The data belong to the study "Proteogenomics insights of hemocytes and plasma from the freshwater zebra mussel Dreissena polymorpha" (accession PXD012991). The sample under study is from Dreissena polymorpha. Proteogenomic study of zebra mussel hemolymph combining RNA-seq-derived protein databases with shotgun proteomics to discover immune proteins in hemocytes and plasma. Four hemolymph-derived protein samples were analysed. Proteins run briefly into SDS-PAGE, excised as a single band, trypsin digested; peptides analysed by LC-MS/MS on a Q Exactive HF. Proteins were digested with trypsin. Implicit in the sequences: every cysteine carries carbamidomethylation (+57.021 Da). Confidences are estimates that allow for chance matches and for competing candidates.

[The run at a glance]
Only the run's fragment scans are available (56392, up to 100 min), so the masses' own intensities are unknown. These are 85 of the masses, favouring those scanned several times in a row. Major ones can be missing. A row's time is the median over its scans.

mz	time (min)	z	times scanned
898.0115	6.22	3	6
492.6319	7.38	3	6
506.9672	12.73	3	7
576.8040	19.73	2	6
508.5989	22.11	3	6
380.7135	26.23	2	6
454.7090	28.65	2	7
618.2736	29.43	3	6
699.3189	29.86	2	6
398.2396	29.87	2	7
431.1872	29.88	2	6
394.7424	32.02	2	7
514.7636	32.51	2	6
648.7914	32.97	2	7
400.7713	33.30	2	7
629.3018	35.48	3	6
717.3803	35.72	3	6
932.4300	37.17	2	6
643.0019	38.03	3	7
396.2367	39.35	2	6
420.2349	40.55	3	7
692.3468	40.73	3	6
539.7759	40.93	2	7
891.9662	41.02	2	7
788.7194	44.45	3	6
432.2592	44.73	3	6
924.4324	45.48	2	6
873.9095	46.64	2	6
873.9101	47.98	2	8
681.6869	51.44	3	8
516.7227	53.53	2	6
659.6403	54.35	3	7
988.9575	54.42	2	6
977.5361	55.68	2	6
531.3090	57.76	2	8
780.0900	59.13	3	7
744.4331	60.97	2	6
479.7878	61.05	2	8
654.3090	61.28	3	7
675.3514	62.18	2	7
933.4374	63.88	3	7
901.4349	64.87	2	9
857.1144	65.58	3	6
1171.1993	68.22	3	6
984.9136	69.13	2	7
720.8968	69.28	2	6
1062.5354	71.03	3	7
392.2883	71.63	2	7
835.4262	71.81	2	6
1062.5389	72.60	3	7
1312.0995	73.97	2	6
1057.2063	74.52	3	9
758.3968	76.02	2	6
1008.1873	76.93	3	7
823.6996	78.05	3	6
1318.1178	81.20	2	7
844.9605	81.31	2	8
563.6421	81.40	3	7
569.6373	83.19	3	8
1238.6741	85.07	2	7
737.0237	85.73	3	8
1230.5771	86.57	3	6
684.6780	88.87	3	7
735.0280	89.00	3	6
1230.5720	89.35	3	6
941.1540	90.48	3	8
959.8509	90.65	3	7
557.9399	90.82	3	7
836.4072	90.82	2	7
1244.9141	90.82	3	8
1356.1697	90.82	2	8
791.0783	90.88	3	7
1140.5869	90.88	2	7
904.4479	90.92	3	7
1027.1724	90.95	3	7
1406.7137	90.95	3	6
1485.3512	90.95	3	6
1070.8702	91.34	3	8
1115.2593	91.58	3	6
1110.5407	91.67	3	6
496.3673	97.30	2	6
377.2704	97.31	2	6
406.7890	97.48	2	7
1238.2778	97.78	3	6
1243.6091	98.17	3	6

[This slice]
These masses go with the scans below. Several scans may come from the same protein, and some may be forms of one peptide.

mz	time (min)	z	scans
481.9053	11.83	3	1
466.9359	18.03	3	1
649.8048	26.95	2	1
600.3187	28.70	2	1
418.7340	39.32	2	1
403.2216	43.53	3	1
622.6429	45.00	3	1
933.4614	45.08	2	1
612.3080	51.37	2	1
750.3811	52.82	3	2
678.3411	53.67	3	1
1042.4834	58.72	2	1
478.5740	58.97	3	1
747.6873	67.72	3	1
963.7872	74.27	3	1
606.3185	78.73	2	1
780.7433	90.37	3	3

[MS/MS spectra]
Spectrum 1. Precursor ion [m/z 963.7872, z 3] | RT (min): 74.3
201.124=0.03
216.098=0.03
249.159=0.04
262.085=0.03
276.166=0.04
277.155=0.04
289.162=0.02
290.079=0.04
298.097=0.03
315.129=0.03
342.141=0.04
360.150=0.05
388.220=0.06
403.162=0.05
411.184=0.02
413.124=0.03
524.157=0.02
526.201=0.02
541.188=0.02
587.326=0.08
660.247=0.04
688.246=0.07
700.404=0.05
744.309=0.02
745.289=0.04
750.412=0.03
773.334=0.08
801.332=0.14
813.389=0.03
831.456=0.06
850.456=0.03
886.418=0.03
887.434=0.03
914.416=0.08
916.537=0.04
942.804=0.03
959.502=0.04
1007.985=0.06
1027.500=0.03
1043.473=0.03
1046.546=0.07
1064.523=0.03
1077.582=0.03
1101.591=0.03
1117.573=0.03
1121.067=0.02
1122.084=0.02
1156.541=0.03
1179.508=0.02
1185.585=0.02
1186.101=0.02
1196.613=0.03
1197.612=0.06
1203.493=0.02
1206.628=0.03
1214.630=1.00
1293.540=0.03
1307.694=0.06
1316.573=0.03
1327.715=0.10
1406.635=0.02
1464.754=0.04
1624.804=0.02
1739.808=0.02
Identified fragments: internal NT (216.098) | internal TC (262.085) | y2 (289.162) | internal CE (290.079) | internal CH (298.097) | b4-H2O (342.141) | b4 (360.150) | internal CEL (403.162) | internal CHI (411.184) | internal DCH (413.124) | y5 (587.326) | y6 (700.404) | b7-H2O (744.309) | b7-NH3 (745.289) | y7 (831.456) | y8 (959.502) | y17^2+ (1007.985) | y9 (1046.546) | y18^2+ (1064.523) | y10 (1117.573) | y19^2+ (1121.067) | y20^2+ (1185.585) | y11-H2O (1196.613) | y11-NH3 (1197.612) | y11 (1214.630) | y12 (1327.715) | y13 (1464.754) | y14 (1624.804) | y15 (1739.808)
Candidate peptides:
#1 GSNTCELIFQDCHIPASQMLGQINR (99%)

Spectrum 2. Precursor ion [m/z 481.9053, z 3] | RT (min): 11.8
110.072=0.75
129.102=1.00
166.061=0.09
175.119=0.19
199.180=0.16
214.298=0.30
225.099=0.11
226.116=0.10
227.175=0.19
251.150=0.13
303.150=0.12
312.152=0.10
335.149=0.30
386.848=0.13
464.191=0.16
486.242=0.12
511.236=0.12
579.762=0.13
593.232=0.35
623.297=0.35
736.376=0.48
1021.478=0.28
Identified fragments: Imm-H (110.072) | y1 (175.119) | internal HS (225.099) | internal LH (251.150) | y2 (335.149) | y9^3+ (386.848) | y3 (464.191) | y8^2+ (511.236) | y9^2+ (579.762) | y4 (593.232) | y8 (1021.478)
Candidate peptides:
#1 ATLHSVNKEECR (98%)

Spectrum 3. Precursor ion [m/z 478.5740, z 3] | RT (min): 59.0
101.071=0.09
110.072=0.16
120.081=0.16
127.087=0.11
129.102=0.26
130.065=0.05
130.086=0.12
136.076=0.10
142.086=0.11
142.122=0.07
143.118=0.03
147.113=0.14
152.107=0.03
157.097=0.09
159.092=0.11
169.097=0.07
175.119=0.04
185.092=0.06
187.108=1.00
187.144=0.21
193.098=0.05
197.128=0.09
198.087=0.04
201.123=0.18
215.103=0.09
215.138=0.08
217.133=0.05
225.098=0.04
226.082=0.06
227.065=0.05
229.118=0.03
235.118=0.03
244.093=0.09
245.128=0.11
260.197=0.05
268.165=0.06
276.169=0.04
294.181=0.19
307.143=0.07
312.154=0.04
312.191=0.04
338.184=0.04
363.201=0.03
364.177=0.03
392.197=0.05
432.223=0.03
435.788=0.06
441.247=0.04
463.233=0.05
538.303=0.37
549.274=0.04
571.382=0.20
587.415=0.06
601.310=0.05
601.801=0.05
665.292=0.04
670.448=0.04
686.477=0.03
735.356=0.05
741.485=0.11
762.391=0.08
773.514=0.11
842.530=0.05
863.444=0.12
Identified fragments: Imm-Q (101.071) | Imm-H (110.072) | Imm-F (120.081) | y1-H2O (129.102) | y1-NH3 (130.086) | y1 (147.113) | a2 (187.108) | internal IT-CO (187.144) | internal IT-H2O (197.128) | internal DI-CO (201.123) | b2 (215.103) | internal IT (215.138) | internal PF-CO (217.133) | internal SH (225.098) | internal DI (229.118) | internal HP (235.118) | internal QD (244.093) | internal PF (245.128) | y2-H2O (276.169) | y2 (294.181) | y5^2+ (338.184) | internal PFF (392.197) | y7^2+ (432.223) | y3 (441.247) | y4 (538.303) | y10-H2O^2+ (601.310) | y10-NH3^2+ (601.801) | y6 (762.391) | y7 (863.444)
Candidate peptides:
#1 DVQDITSHPFFK (99%)

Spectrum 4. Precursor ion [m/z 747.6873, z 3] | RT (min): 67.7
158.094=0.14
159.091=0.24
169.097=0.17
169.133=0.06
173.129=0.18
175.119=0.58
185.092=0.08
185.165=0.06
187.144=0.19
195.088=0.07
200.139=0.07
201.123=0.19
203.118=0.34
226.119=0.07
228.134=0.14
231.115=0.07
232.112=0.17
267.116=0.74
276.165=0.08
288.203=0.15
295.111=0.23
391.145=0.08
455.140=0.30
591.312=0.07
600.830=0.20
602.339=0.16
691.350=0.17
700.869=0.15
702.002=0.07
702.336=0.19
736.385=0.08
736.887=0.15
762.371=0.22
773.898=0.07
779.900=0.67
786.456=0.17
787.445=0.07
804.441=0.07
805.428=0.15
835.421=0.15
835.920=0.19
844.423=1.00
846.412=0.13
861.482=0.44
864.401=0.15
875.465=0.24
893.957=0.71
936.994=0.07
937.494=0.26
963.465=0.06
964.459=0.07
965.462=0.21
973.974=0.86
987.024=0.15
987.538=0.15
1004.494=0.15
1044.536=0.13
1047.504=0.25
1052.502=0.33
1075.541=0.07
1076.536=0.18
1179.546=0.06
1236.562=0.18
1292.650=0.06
Identified fragments: y1-NH3 (158.094) | Imm-W (159.091) | y1 (175.119) | b2-CH4SO (231.115) | a2 (267.116) | y2 (288.203) | b2 (295.111) | b3-CH4SO (391.145) | b3 (455.140) | y9^2+ (600.830) | y11^2+ (700.869) | y12^2+ (736.385) | y13^2+ (779.900) | y6 (786.456) | y14-H2O^2+ (835.421) | y14-NH3^2+ (835.920) | y14^2+ (844.423) | y15^2+ (893.957) | y16-NH3^2+ (965.462) | y16^2+ (973.974) | y8 (1044.536) | y17^2+ (1047.504)
Candidate peptides:
#1 M[+15.9949]FCVESAAEREEWIQAIR (99%)

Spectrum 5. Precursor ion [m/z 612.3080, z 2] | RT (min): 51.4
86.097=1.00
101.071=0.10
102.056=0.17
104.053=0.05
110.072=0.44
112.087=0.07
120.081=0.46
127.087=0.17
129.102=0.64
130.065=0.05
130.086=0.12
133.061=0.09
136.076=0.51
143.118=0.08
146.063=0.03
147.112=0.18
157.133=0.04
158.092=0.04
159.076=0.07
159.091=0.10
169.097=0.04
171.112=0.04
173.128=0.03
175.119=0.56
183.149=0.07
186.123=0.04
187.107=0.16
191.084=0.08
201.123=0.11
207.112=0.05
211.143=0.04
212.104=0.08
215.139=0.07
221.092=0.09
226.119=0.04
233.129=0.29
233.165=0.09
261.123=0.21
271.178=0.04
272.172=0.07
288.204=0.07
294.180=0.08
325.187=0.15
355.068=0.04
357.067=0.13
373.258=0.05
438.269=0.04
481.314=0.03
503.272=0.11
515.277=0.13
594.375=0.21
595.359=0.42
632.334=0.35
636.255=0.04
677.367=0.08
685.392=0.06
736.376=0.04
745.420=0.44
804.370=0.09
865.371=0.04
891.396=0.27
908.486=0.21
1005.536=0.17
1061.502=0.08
Identified fragments: Imm-L/I (86.097) | Imm-M (104.053) | Imm-R-NH3 (112.087) | Imm-Y (136.076) | y1-NH3 (158.092) | y1 (175.119) | a2 (191.084) | y3 (373.258) | y9^2+ (503.272) | y6 (632.334) | y7 (745.420) | y8 (908.486) | y9 (1005.536)
Candidate peptides:
#1 MSPYLGSDVVR (95%)

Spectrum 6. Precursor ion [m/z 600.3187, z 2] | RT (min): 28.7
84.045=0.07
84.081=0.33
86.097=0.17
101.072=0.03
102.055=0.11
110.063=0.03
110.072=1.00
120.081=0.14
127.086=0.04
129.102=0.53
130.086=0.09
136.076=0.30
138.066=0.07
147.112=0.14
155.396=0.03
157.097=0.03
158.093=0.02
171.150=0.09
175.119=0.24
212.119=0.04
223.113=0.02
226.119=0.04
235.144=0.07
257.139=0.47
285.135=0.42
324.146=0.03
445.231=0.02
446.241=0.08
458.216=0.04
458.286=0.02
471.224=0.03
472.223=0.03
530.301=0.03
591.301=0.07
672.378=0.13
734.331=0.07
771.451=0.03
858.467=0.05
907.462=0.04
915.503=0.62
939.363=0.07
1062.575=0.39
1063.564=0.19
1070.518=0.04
Identified fragments: Imm-Q-NH3 (84.045) | Imm-L/I (86.097) | Imm-Q (101.072) | Imm-H (110.072) | Imm-F (120.081) | y1-NH3 (158.093) | y1 (175.119) | a2 (257.139) | b2 (285.135) | b3-H2O (324.146) | y4 (530.301) | precursor-H2O^2+ (591.301) | y6 (672.378) | y7 (771.451) | y8 (858.467) | y9 (915.503) | y10 (1062.575)
Candidate peptides:
#1 HFGSVAANQIR (99%)

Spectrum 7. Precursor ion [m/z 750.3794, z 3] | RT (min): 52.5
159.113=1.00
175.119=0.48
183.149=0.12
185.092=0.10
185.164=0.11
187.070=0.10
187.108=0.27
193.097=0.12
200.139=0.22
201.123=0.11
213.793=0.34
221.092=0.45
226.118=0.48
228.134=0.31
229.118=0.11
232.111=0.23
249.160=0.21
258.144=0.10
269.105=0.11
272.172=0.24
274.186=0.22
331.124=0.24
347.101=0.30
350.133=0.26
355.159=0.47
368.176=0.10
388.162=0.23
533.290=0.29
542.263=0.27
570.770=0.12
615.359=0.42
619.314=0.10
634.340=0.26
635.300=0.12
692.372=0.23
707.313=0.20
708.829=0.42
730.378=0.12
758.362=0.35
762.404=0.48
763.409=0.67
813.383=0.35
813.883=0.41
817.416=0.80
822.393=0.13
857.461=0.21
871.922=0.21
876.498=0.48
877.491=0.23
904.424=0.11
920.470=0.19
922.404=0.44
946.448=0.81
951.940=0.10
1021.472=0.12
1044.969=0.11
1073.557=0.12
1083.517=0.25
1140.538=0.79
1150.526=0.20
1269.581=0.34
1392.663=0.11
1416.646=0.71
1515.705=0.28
Identified fragments: a2 (159.113) | b2 (187.108) | y2-H2O (258.144) | y5 (533.290) | y6 (634.340) | y8 (762.404) | b8 (857.461) | y10 (920.470) | y14 (1392.663)
Candidate peptides:
#1 SVSENLKVVEEDGTGATGSLEK (90%)
Probable co-eluting peptide: YGECVQVFEGHESDINNVR, 3+, precursor 751.34. Ions: y1 (175.119) | b2 (221.092) | y2 (274.186) | b3 (350.133) | y5 (615.359) | y7 (817.416) | y9 (1083.517) | y10 (1140.538) | y11 (1269.581) | y12 (1416.646)

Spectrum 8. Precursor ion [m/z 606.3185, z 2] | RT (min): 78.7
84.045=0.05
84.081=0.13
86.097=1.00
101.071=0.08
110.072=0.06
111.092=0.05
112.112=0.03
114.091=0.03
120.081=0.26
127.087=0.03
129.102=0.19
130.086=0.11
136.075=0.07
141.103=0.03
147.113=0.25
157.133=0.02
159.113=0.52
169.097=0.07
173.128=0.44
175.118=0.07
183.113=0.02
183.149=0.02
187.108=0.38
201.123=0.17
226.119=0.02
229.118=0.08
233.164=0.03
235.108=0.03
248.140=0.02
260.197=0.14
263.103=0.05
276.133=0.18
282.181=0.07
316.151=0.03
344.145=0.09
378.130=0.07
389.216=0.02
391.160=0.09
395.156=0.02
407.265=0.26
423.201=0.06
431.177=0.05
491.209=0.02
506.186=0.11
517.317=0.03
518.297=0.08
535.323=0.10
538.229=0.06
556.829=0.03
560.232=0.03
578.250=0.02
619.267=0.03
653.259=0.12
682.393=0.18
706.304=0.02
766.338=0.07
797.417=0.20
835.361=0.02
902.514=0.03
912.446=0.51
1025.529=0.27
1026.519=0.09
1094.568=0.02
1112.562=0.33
Identified fragments: Imm-Q-NH3 (84.045) | Imm-K-NH3 (84.081) | Imm-L/I (86.097) | Imm-Q (101.071) | Imm-F (120.081) | y1-H2O (129.102) | y1-NH3 (130.086) | y1 (147.113) | a2 (159.113) | b2-H2O (169.097) | internal SL-CO (173.128) | internal SL-H2O (183.113) | b2 (187.108) | internal SL (201.123) | internal LD (229.118) | internal DF-CO (235.108) | internal FQ-CO (248.140) | y2 (260.197) | internal DF (263.103) | internal FQ (276.133) | b3-H2O (282.181) | internal SLD (316.151) | internal LDD (344.145) | internal DDF (378.130) | internal QFL (389.216) | internal DFQ (391.160) | y3 (407.265) | internal FQF (423.201) | internal SLDD (431.177) | internal DDFQ (506.186) | y4-H2O (517.317) | y4-NH3 (518.297) | y4 (535.323) | internal DFQF (538.229) | y5 (682.393) | y6 (797.417) | y7 (912.446) | y8 (1025.529) | y9 (1112.562)
Candidate peptides:
#1 VSLDDFQFLK (99%)

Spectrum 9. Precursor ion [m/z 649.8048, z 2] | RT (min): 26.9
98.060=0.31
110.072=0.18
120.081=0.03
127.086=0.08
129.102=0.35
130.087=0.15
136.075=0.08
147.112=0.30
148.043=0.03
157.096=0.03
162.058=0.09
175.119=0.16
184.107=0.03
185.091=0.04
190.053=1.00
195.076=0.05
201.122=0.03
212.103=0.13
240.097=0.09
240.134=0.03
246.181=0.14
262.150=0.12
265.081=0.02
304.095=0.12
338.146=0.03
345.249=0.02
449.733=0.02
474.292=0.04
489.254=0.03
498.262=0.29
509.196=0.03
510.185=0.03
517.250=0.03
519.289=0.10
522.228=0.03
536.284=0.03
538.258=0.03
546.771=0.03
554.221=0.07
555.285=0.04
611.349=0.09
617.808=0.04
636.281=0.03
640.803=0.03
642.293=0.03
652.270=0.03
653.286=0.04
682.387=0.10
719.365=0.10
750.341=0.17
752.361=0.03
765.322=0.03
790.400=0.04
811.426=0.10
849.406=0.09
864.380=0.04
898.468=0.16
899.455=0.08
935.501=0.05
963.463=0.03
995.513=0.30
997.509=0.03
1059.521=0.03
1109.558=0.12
Identified fragments: Imm-H (110.072) | y1-H2O (129.102) | y1-NH3 (130.087) | y1 (147.112) | internal PS-CO (157.096) | a1 (162.058) | internal NP-CO (184.107) | internal PS (185.091) | b1 (190.053) | internal NP (212.103) | b2-CH4SO (240.097) | y2 (246.181) | b2 (304.095) | internal EAH (338.146) | y3 (345.249) | y8^2+ (449.733) | y4 (474.292) | y9-H2O^2+ (489.254) | y9^2+ (498.262) | internal PSEAH (522.228) | y10-NH3^2+ (546.771) | y10^2+ (555.285) | y5 (611.349) | precursor-CH4SO^2+ (617.808) | precursor-H2O^2+ (640.803) | y6 (682.387) | y7 (811.426) | y8 (898.468) | y9 (995.513) | y10 (1109.558)
Candidate peptides:
#1 [+42.0106]-M[+15.9949]NPSEAHEVVK (99%)

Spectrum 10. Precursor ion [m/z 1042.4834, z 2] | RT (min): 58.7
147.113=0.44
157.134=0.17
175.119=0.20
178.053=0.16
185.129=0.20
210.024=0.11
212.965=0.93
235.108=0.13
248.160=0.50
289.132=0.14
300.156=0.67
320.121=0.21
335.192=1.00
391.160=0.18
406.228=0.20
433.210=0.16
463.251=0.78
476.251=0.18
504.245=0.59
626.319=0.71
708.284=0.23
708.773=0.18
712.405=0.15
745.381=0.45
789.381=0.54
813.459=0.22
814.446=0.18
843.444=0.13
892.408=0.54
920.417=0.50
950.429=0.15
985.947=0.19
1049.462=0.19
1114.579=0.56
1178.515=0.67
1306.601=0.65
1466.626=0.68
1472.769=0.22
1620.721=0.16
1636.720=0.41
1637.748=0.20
Identified fragments: y1 (147.113) | a2 (157.134) | b2 (185.129) | y2 (248.160) | internal CK (289.132) | b3 (300.156) | y3 (335.192) | internal ADFG (391.160) | y4 (406.228) | internal DFGL (433.210) | y5 (463.251) | a5 (476.251) | b5 (504.245) | y6 (626.319) | y7 (789.381) | y15^2+ (892.408) | y8 (920.417) | y9 (1049.462) | y10 (1178.515) | y11 (1306.601) | y12 (1466.626) | b13 (1620.721) | y14 (1636.720)
Candidate peptides:
#1 IADFGLCKEEMYYGASTK picked at isotope +1 (99%)

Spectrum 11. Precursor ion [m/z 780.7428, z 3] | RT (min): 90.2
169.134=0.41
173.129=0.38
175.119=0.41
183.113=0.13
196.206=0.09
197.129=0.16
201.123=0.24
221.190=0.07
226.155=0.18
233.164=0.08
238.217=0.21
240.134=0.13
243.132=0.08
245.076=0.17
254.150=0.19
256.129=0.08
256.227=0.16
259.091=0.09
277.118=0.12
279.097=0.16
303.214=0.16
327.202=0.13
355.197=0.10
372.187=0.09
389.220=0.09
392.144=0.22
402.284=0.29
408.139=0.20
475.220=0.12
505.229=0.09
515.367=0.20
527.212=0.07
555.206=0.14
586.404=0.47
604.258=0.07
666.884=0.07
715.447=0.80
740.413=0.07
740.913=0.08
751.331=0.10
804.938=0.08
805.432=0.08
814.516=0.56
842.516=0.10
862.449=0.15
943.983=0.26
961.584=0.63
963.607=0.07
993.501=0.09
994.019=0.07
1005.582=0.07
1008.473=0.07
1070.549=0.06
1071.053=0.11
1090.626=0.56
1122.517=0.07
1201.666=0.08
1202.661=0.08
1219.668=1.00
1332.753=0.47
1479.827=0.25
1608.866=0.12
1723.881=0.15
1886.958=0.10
Identified fragments: no ion series assigned
Candidate peptides: unidentified

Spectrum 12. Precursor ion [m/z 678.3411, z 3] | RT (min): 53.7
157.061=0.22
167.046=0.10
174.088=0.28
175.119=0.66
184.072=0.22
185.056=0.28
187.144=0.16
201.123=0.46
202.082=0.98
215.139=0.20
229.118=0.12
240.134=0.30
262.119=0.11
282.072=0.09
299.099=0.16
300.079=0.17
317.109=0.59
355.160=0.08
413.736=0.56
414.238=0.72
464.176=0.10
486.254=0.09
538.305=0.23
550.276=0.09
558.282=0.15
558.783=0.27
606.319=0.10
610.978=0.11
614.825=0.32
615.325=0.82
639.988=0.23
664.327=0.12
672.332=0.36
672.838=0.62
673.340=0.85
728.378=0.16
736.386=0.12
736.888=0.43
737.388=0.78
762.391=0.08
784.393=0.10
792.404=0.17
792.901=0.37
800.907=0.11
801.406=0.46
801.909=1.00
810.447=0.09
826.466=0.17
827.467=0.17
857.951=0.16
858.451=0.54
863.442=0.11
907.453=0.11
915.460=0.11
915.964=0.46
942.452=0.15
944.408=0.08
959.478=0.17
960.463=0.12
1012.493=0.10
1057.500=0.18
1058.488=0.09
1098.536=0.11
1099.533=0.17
Against scan 3, the neutral mass is about 599.30 Da heavier. Shared peaks include that scan's y4, y6 and y7.
Identified fragments: y4 (538.305) | precursor-H2O^3+ (672.332) | y6 (762.391) | y7 (863.442) | b9 (942.452) | y17^2+ (960.463) | b10 (1057.500)
Candidate peptides:
#1 LGGSERDVQDITSHPFFK (80%)
#2 SNDVSLHTFPEKM[+15.9949]AQRR picked at isotope +1 (5%)
Another sequence also explains some of the peaks.

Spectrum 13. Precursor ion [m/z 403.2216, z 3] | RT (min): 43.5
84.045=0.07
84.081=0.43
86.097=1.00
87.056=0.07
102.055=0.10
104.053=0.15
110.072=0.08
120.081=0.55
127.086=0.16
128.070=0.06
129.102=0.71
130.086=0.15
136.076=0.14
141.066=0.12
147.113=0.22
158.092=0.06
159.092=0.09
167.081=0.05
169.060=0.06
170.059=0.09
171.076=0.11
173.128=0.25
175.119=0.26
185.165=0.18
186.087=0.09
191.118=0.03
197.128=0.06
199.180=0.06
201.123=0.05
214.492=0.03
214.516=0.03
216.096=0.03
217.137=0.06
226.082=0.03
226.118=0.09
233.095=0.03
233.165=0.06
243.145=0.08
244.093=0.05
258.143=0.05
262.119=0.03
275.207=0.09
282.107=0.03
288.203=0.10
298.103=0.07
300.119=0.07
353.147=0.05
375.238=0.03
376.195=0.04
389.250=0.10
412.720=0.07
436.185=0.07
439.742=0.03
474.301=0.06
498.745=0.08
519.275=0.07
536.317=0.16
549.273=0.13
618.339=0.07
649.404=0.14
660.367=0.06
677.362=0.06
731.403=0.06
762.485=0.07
Identified fragments: Imm-E-H2O (84.045) | Imm-K-NH3 (84.081) | Imm-L/I (86.097) | Imm-N (87.056) | Imm-E (102.055) | Imm-M (104.053) | Imm-F (120.081) | y1-H2O (129.102) | y1-NH3 (130.086) | y1 (147.113) | a2 (158.092) | b2-NH3 (169.060) | b2 (186.087) | y2 (275.207) | b3-NH3 (298.103) | y3 (389.250) | y4 (536.317) | y5 (649.404) | y6 (762.485)
Candidate peptides:
#1 ANEMLLFNKK (99%)
Probable co-eluting peptide: VIGDFKLCEK, 3+, precursor 403.55. Ions: y3 (436.185) | y4 (549.273) | b6 (660.367) | y5 (677.362)

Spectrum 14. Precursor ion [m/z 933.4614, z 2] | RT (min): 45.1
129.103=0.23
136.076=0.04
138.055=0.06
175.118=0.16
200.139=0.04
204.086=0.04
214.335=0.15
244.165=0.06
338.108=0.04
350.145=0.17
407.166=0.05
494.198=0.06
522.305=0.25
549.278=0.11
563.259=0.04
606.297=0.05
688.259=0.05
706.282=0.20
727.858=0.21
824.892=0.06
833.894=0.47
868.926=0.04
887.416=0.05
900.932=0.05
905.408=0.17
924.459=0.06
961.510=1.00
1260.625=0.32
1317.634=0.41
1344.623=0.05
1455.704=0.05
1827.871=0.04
Identified fragments: y1 (175.118) | b2 (200.139) | internal PDH (350.145) | internal PDHG (407.166) | y4 (522.305) | b5 (549.278) | b6 (606.297) | y13^2+ (727.858) | y15-H2O^2+ (824.892) | y15^2+ (833.894) | b9-H2O (887.416) | b9 (905.408) | precursor-H2O^2+ (924.459) | y8 (961.510) | y11 (1260.625) | y12 (1317.634) | b13 (1344.623)
Candidate peptides:
#1 AKPDHGPSDPLNDFTVR (90%)

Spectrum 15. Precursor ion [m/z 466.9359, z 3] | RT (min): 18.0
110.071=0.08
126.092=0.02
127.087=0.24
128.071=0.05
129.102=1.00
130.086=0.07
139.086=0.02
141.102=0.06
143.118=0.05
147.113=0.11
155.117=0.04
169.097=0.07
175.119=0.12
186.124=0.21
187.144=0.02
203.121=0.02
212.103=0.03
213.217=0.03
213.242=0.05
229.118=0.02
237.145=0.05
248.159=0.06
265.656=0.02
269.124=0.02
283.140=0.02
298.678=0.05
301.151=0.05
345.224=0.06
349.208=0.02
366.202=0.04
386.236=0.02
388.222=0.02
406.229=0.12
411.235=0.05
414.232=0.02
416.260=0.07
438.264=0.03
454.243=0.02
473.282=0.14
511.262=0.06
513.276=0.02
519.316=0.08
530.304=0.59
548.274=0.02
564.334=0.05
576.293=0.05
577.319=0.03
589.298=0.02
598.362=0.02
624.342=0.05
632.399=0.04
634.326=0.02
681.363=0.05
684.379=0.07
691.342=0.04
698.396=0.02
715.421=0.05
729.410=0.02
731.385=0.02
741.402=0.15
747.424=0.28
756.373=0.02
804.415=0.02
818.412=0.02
Identified fragments: y1 (175.119) | y3 (416.260) | b4 (473.282) | b6 (684.379) | y5-NH3 (698.396) | y5 (715.421)
Candidate peptides:
#1 VIM[+15.9949]IPNLWIQR (50%)

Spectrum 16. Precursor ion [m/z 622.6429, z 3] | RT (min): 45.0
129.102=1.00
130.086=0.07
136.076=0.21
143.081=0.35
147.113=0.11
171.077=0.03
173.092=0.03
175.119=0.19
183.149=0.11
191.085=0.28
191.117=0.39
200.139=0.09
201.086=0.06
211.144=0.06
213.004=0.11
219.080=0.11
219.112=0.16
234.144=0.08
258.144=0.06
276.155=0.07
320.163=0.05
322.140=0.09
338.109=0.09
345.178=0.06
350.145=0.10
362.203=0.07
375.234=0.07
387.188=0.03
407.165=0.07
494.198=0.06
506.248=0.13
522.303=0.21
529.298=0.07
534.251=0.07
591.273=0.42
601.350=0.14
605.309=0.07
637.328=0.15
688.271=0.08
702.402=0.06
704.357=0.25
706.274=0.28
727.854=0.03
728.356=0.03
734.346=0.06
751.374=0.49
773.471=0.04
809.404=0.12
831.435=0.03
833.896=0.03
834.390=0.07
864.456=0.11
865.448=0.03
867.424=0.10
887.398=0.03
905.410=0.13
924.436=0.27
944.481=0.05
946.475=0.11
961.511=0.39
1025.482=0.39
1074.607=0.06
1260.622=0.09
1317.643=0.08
The same neutral mass as scan 14, in a different charge state and at about the same time. Recurring here: that scan's b9, y1, y4, y8, y11, y12, y13^2+ and y15^2+.
Identified fragments: y1 (175.119) | b2 (200.139) | internal PDH (350.145) | y3 (375.234) | internal PDHG (407.165) | y4 (522.303) | y5 (637.328) | y13^2+ (727.854) | y13^2+ isotope (728.356) | y6-NH3 (734.346) | y6 (751.374) | y15^2+ (833.896) | y7 (864.456) | b9-H2O (887.398) | b9 (905.410) | y8-NH3 (944.481) | y8 (961.511) | y11 (1260.622) | y12 (1317.643)
Candidate peptides:
#1 AKPDHGPSDPLNDFTVR (99%)

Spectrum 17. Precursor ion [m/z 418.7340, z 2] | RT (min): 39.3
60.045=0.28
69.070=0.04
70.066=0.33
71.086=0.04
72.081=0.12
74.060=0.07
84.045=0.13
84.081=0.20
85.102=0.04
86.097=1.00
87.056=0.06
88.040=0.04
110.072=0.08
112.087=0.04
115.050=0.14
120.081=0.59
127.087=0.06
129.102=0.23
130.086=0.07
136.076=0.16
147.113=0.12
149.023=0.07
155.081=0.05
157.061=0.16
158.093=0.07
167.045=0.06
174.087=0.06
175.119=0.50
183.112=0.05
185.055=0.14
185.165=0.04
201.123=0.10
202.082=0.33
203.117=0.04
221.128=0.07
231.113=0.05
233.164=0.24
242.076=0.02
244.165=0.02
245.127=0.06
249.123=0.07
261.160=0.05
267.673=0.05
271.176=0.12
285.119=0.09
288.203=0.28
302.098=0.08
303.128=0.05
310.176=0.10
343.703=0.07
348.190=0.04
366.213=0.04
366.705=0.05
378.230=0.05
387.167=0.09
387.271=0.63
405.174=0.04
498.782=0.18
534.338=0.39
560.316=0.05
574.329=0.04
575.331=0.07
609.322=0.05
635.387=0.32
Identified fragments: a1 (60.045) | Imm-V (72.081) | Imm-T (74.060) | Imm-L/I (86.097) | Imm-N (87.056) | Imm-R-NH3 (112.087) | Imm-F (120.081) | y1-NH3 (158.093) | a2 (174.087) | y1 (175.119) | b2-NH3 (185.055) | b2 (202.082) | internal TF-CO (221.128) | internal TF-H2O (231.113) | internal TF (249.123) | y4^2+ (267.673) | y2-NH3 (271.176) | b3-H2O (285.119) | y2 (288.203) | b3 (303.128) | internal TFV (348.190) | y6-H2O^2+ (366.213) | y6-NH3^2+ (366.705) | y3 (387.271) | y4 (534.338) | y5 (635.387)
Candidate peptides:
#1 SNTFVIR (95%)

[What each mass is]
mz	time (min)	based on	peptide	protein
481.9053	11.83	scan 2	ATLHSVNKEECR	ACB domain-containing protein (A0A9D4IK08)
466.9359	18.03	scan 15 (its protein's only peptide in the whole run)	VIM[+15.9949]IPNLWIQR (only a guess)	G-protein coupled receptors family 1 profile domain-containing protein (A0A9D4LQZ8), if the peptide is right (rests on one peptide)
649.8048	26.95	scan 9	[+42.0106]-M[+15.9949]NPSEAHEVVK	non-specific serine/threonine protein kinase (A0A9D4LBT6)
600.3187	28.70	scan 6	HFGSVAANQIR	FAS-associated factor 1 (A0A9D4BJT8)
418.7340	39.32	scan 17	SNTFVIR	non-specific serine/threonine protein kinase (A0A9D4LBT6)
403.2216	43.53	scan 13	ANEMLLFNKK	ACB domain-containing protein (A0A9D4IK08)
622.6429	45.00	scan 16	AKPDHGPSDPLNDFTVR	non-specific serine/threonine protein kinase (A0A9D4LBT6)
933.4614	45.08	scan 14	AKPDHGPSDPLNDFTVR	non-specific serine/threonine protein kinase (A0A9D4LBT6)
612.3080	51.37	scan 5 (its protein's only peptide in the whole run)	MSPYLGSDVVR	Transient receptor potential cation channel subfamily M member 2 (A0A9D3YMM2) (rests on one peptide)
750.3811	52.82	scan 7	SVSENLKVVEEDGTGATGSLEK	non-specific serine/threonine protein kinase (A0A9D4LBT6)
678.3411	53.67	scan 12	LGGSERDVQDITSHPFFK (uncertain)	non-specific serine/threonine protein kinase (A0A9D4LBT6), if the peptide is right
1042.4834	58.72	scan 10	IADFGLCKEEMYYGASTK picked at isotope +1	non-specific serine/threonine protein kinase (A0A9D4LBT6)
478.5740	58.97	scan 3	DVQDITSHPFFK	non-specific serine/threonine protein kinase (A0A9D4LBT6)
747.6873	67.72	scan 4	M[+15.9949]FCVESAAEREEWIQAIR	non-specific serine/threonine protein kinase (A0A9D4LBT6)
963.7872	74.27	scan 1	GSNTCELIFQDCHIPASQMLGQINR	Uncharacterized protein (A0A9D4LRV9)
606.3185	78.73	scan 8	VSLDDFQFLK	non-specific serine/threonine protein kinase (A0A9D4LBT6)
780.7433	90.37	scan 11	unlabelled	-

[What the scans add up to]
- Scans 2 and 13: 2 peptides of ACB domain-containing protein (DPMN_176864, A0A9D4IK08). These scans cover residues 290-299 and 352-363 of its 389 residues.
- Scans 3, 4, 7, 8, 9, 10, 14, 16 and 17: 8 peptides of non-specific serine/threonine protein kinase (DPMN_097458, A0A9D4LBT6). These scans cover residues 1-11, 43-59, 71-77, 88-127, 132-141, 276-293 and 384-395 of its 486 residues. Scan 12 may belong here too.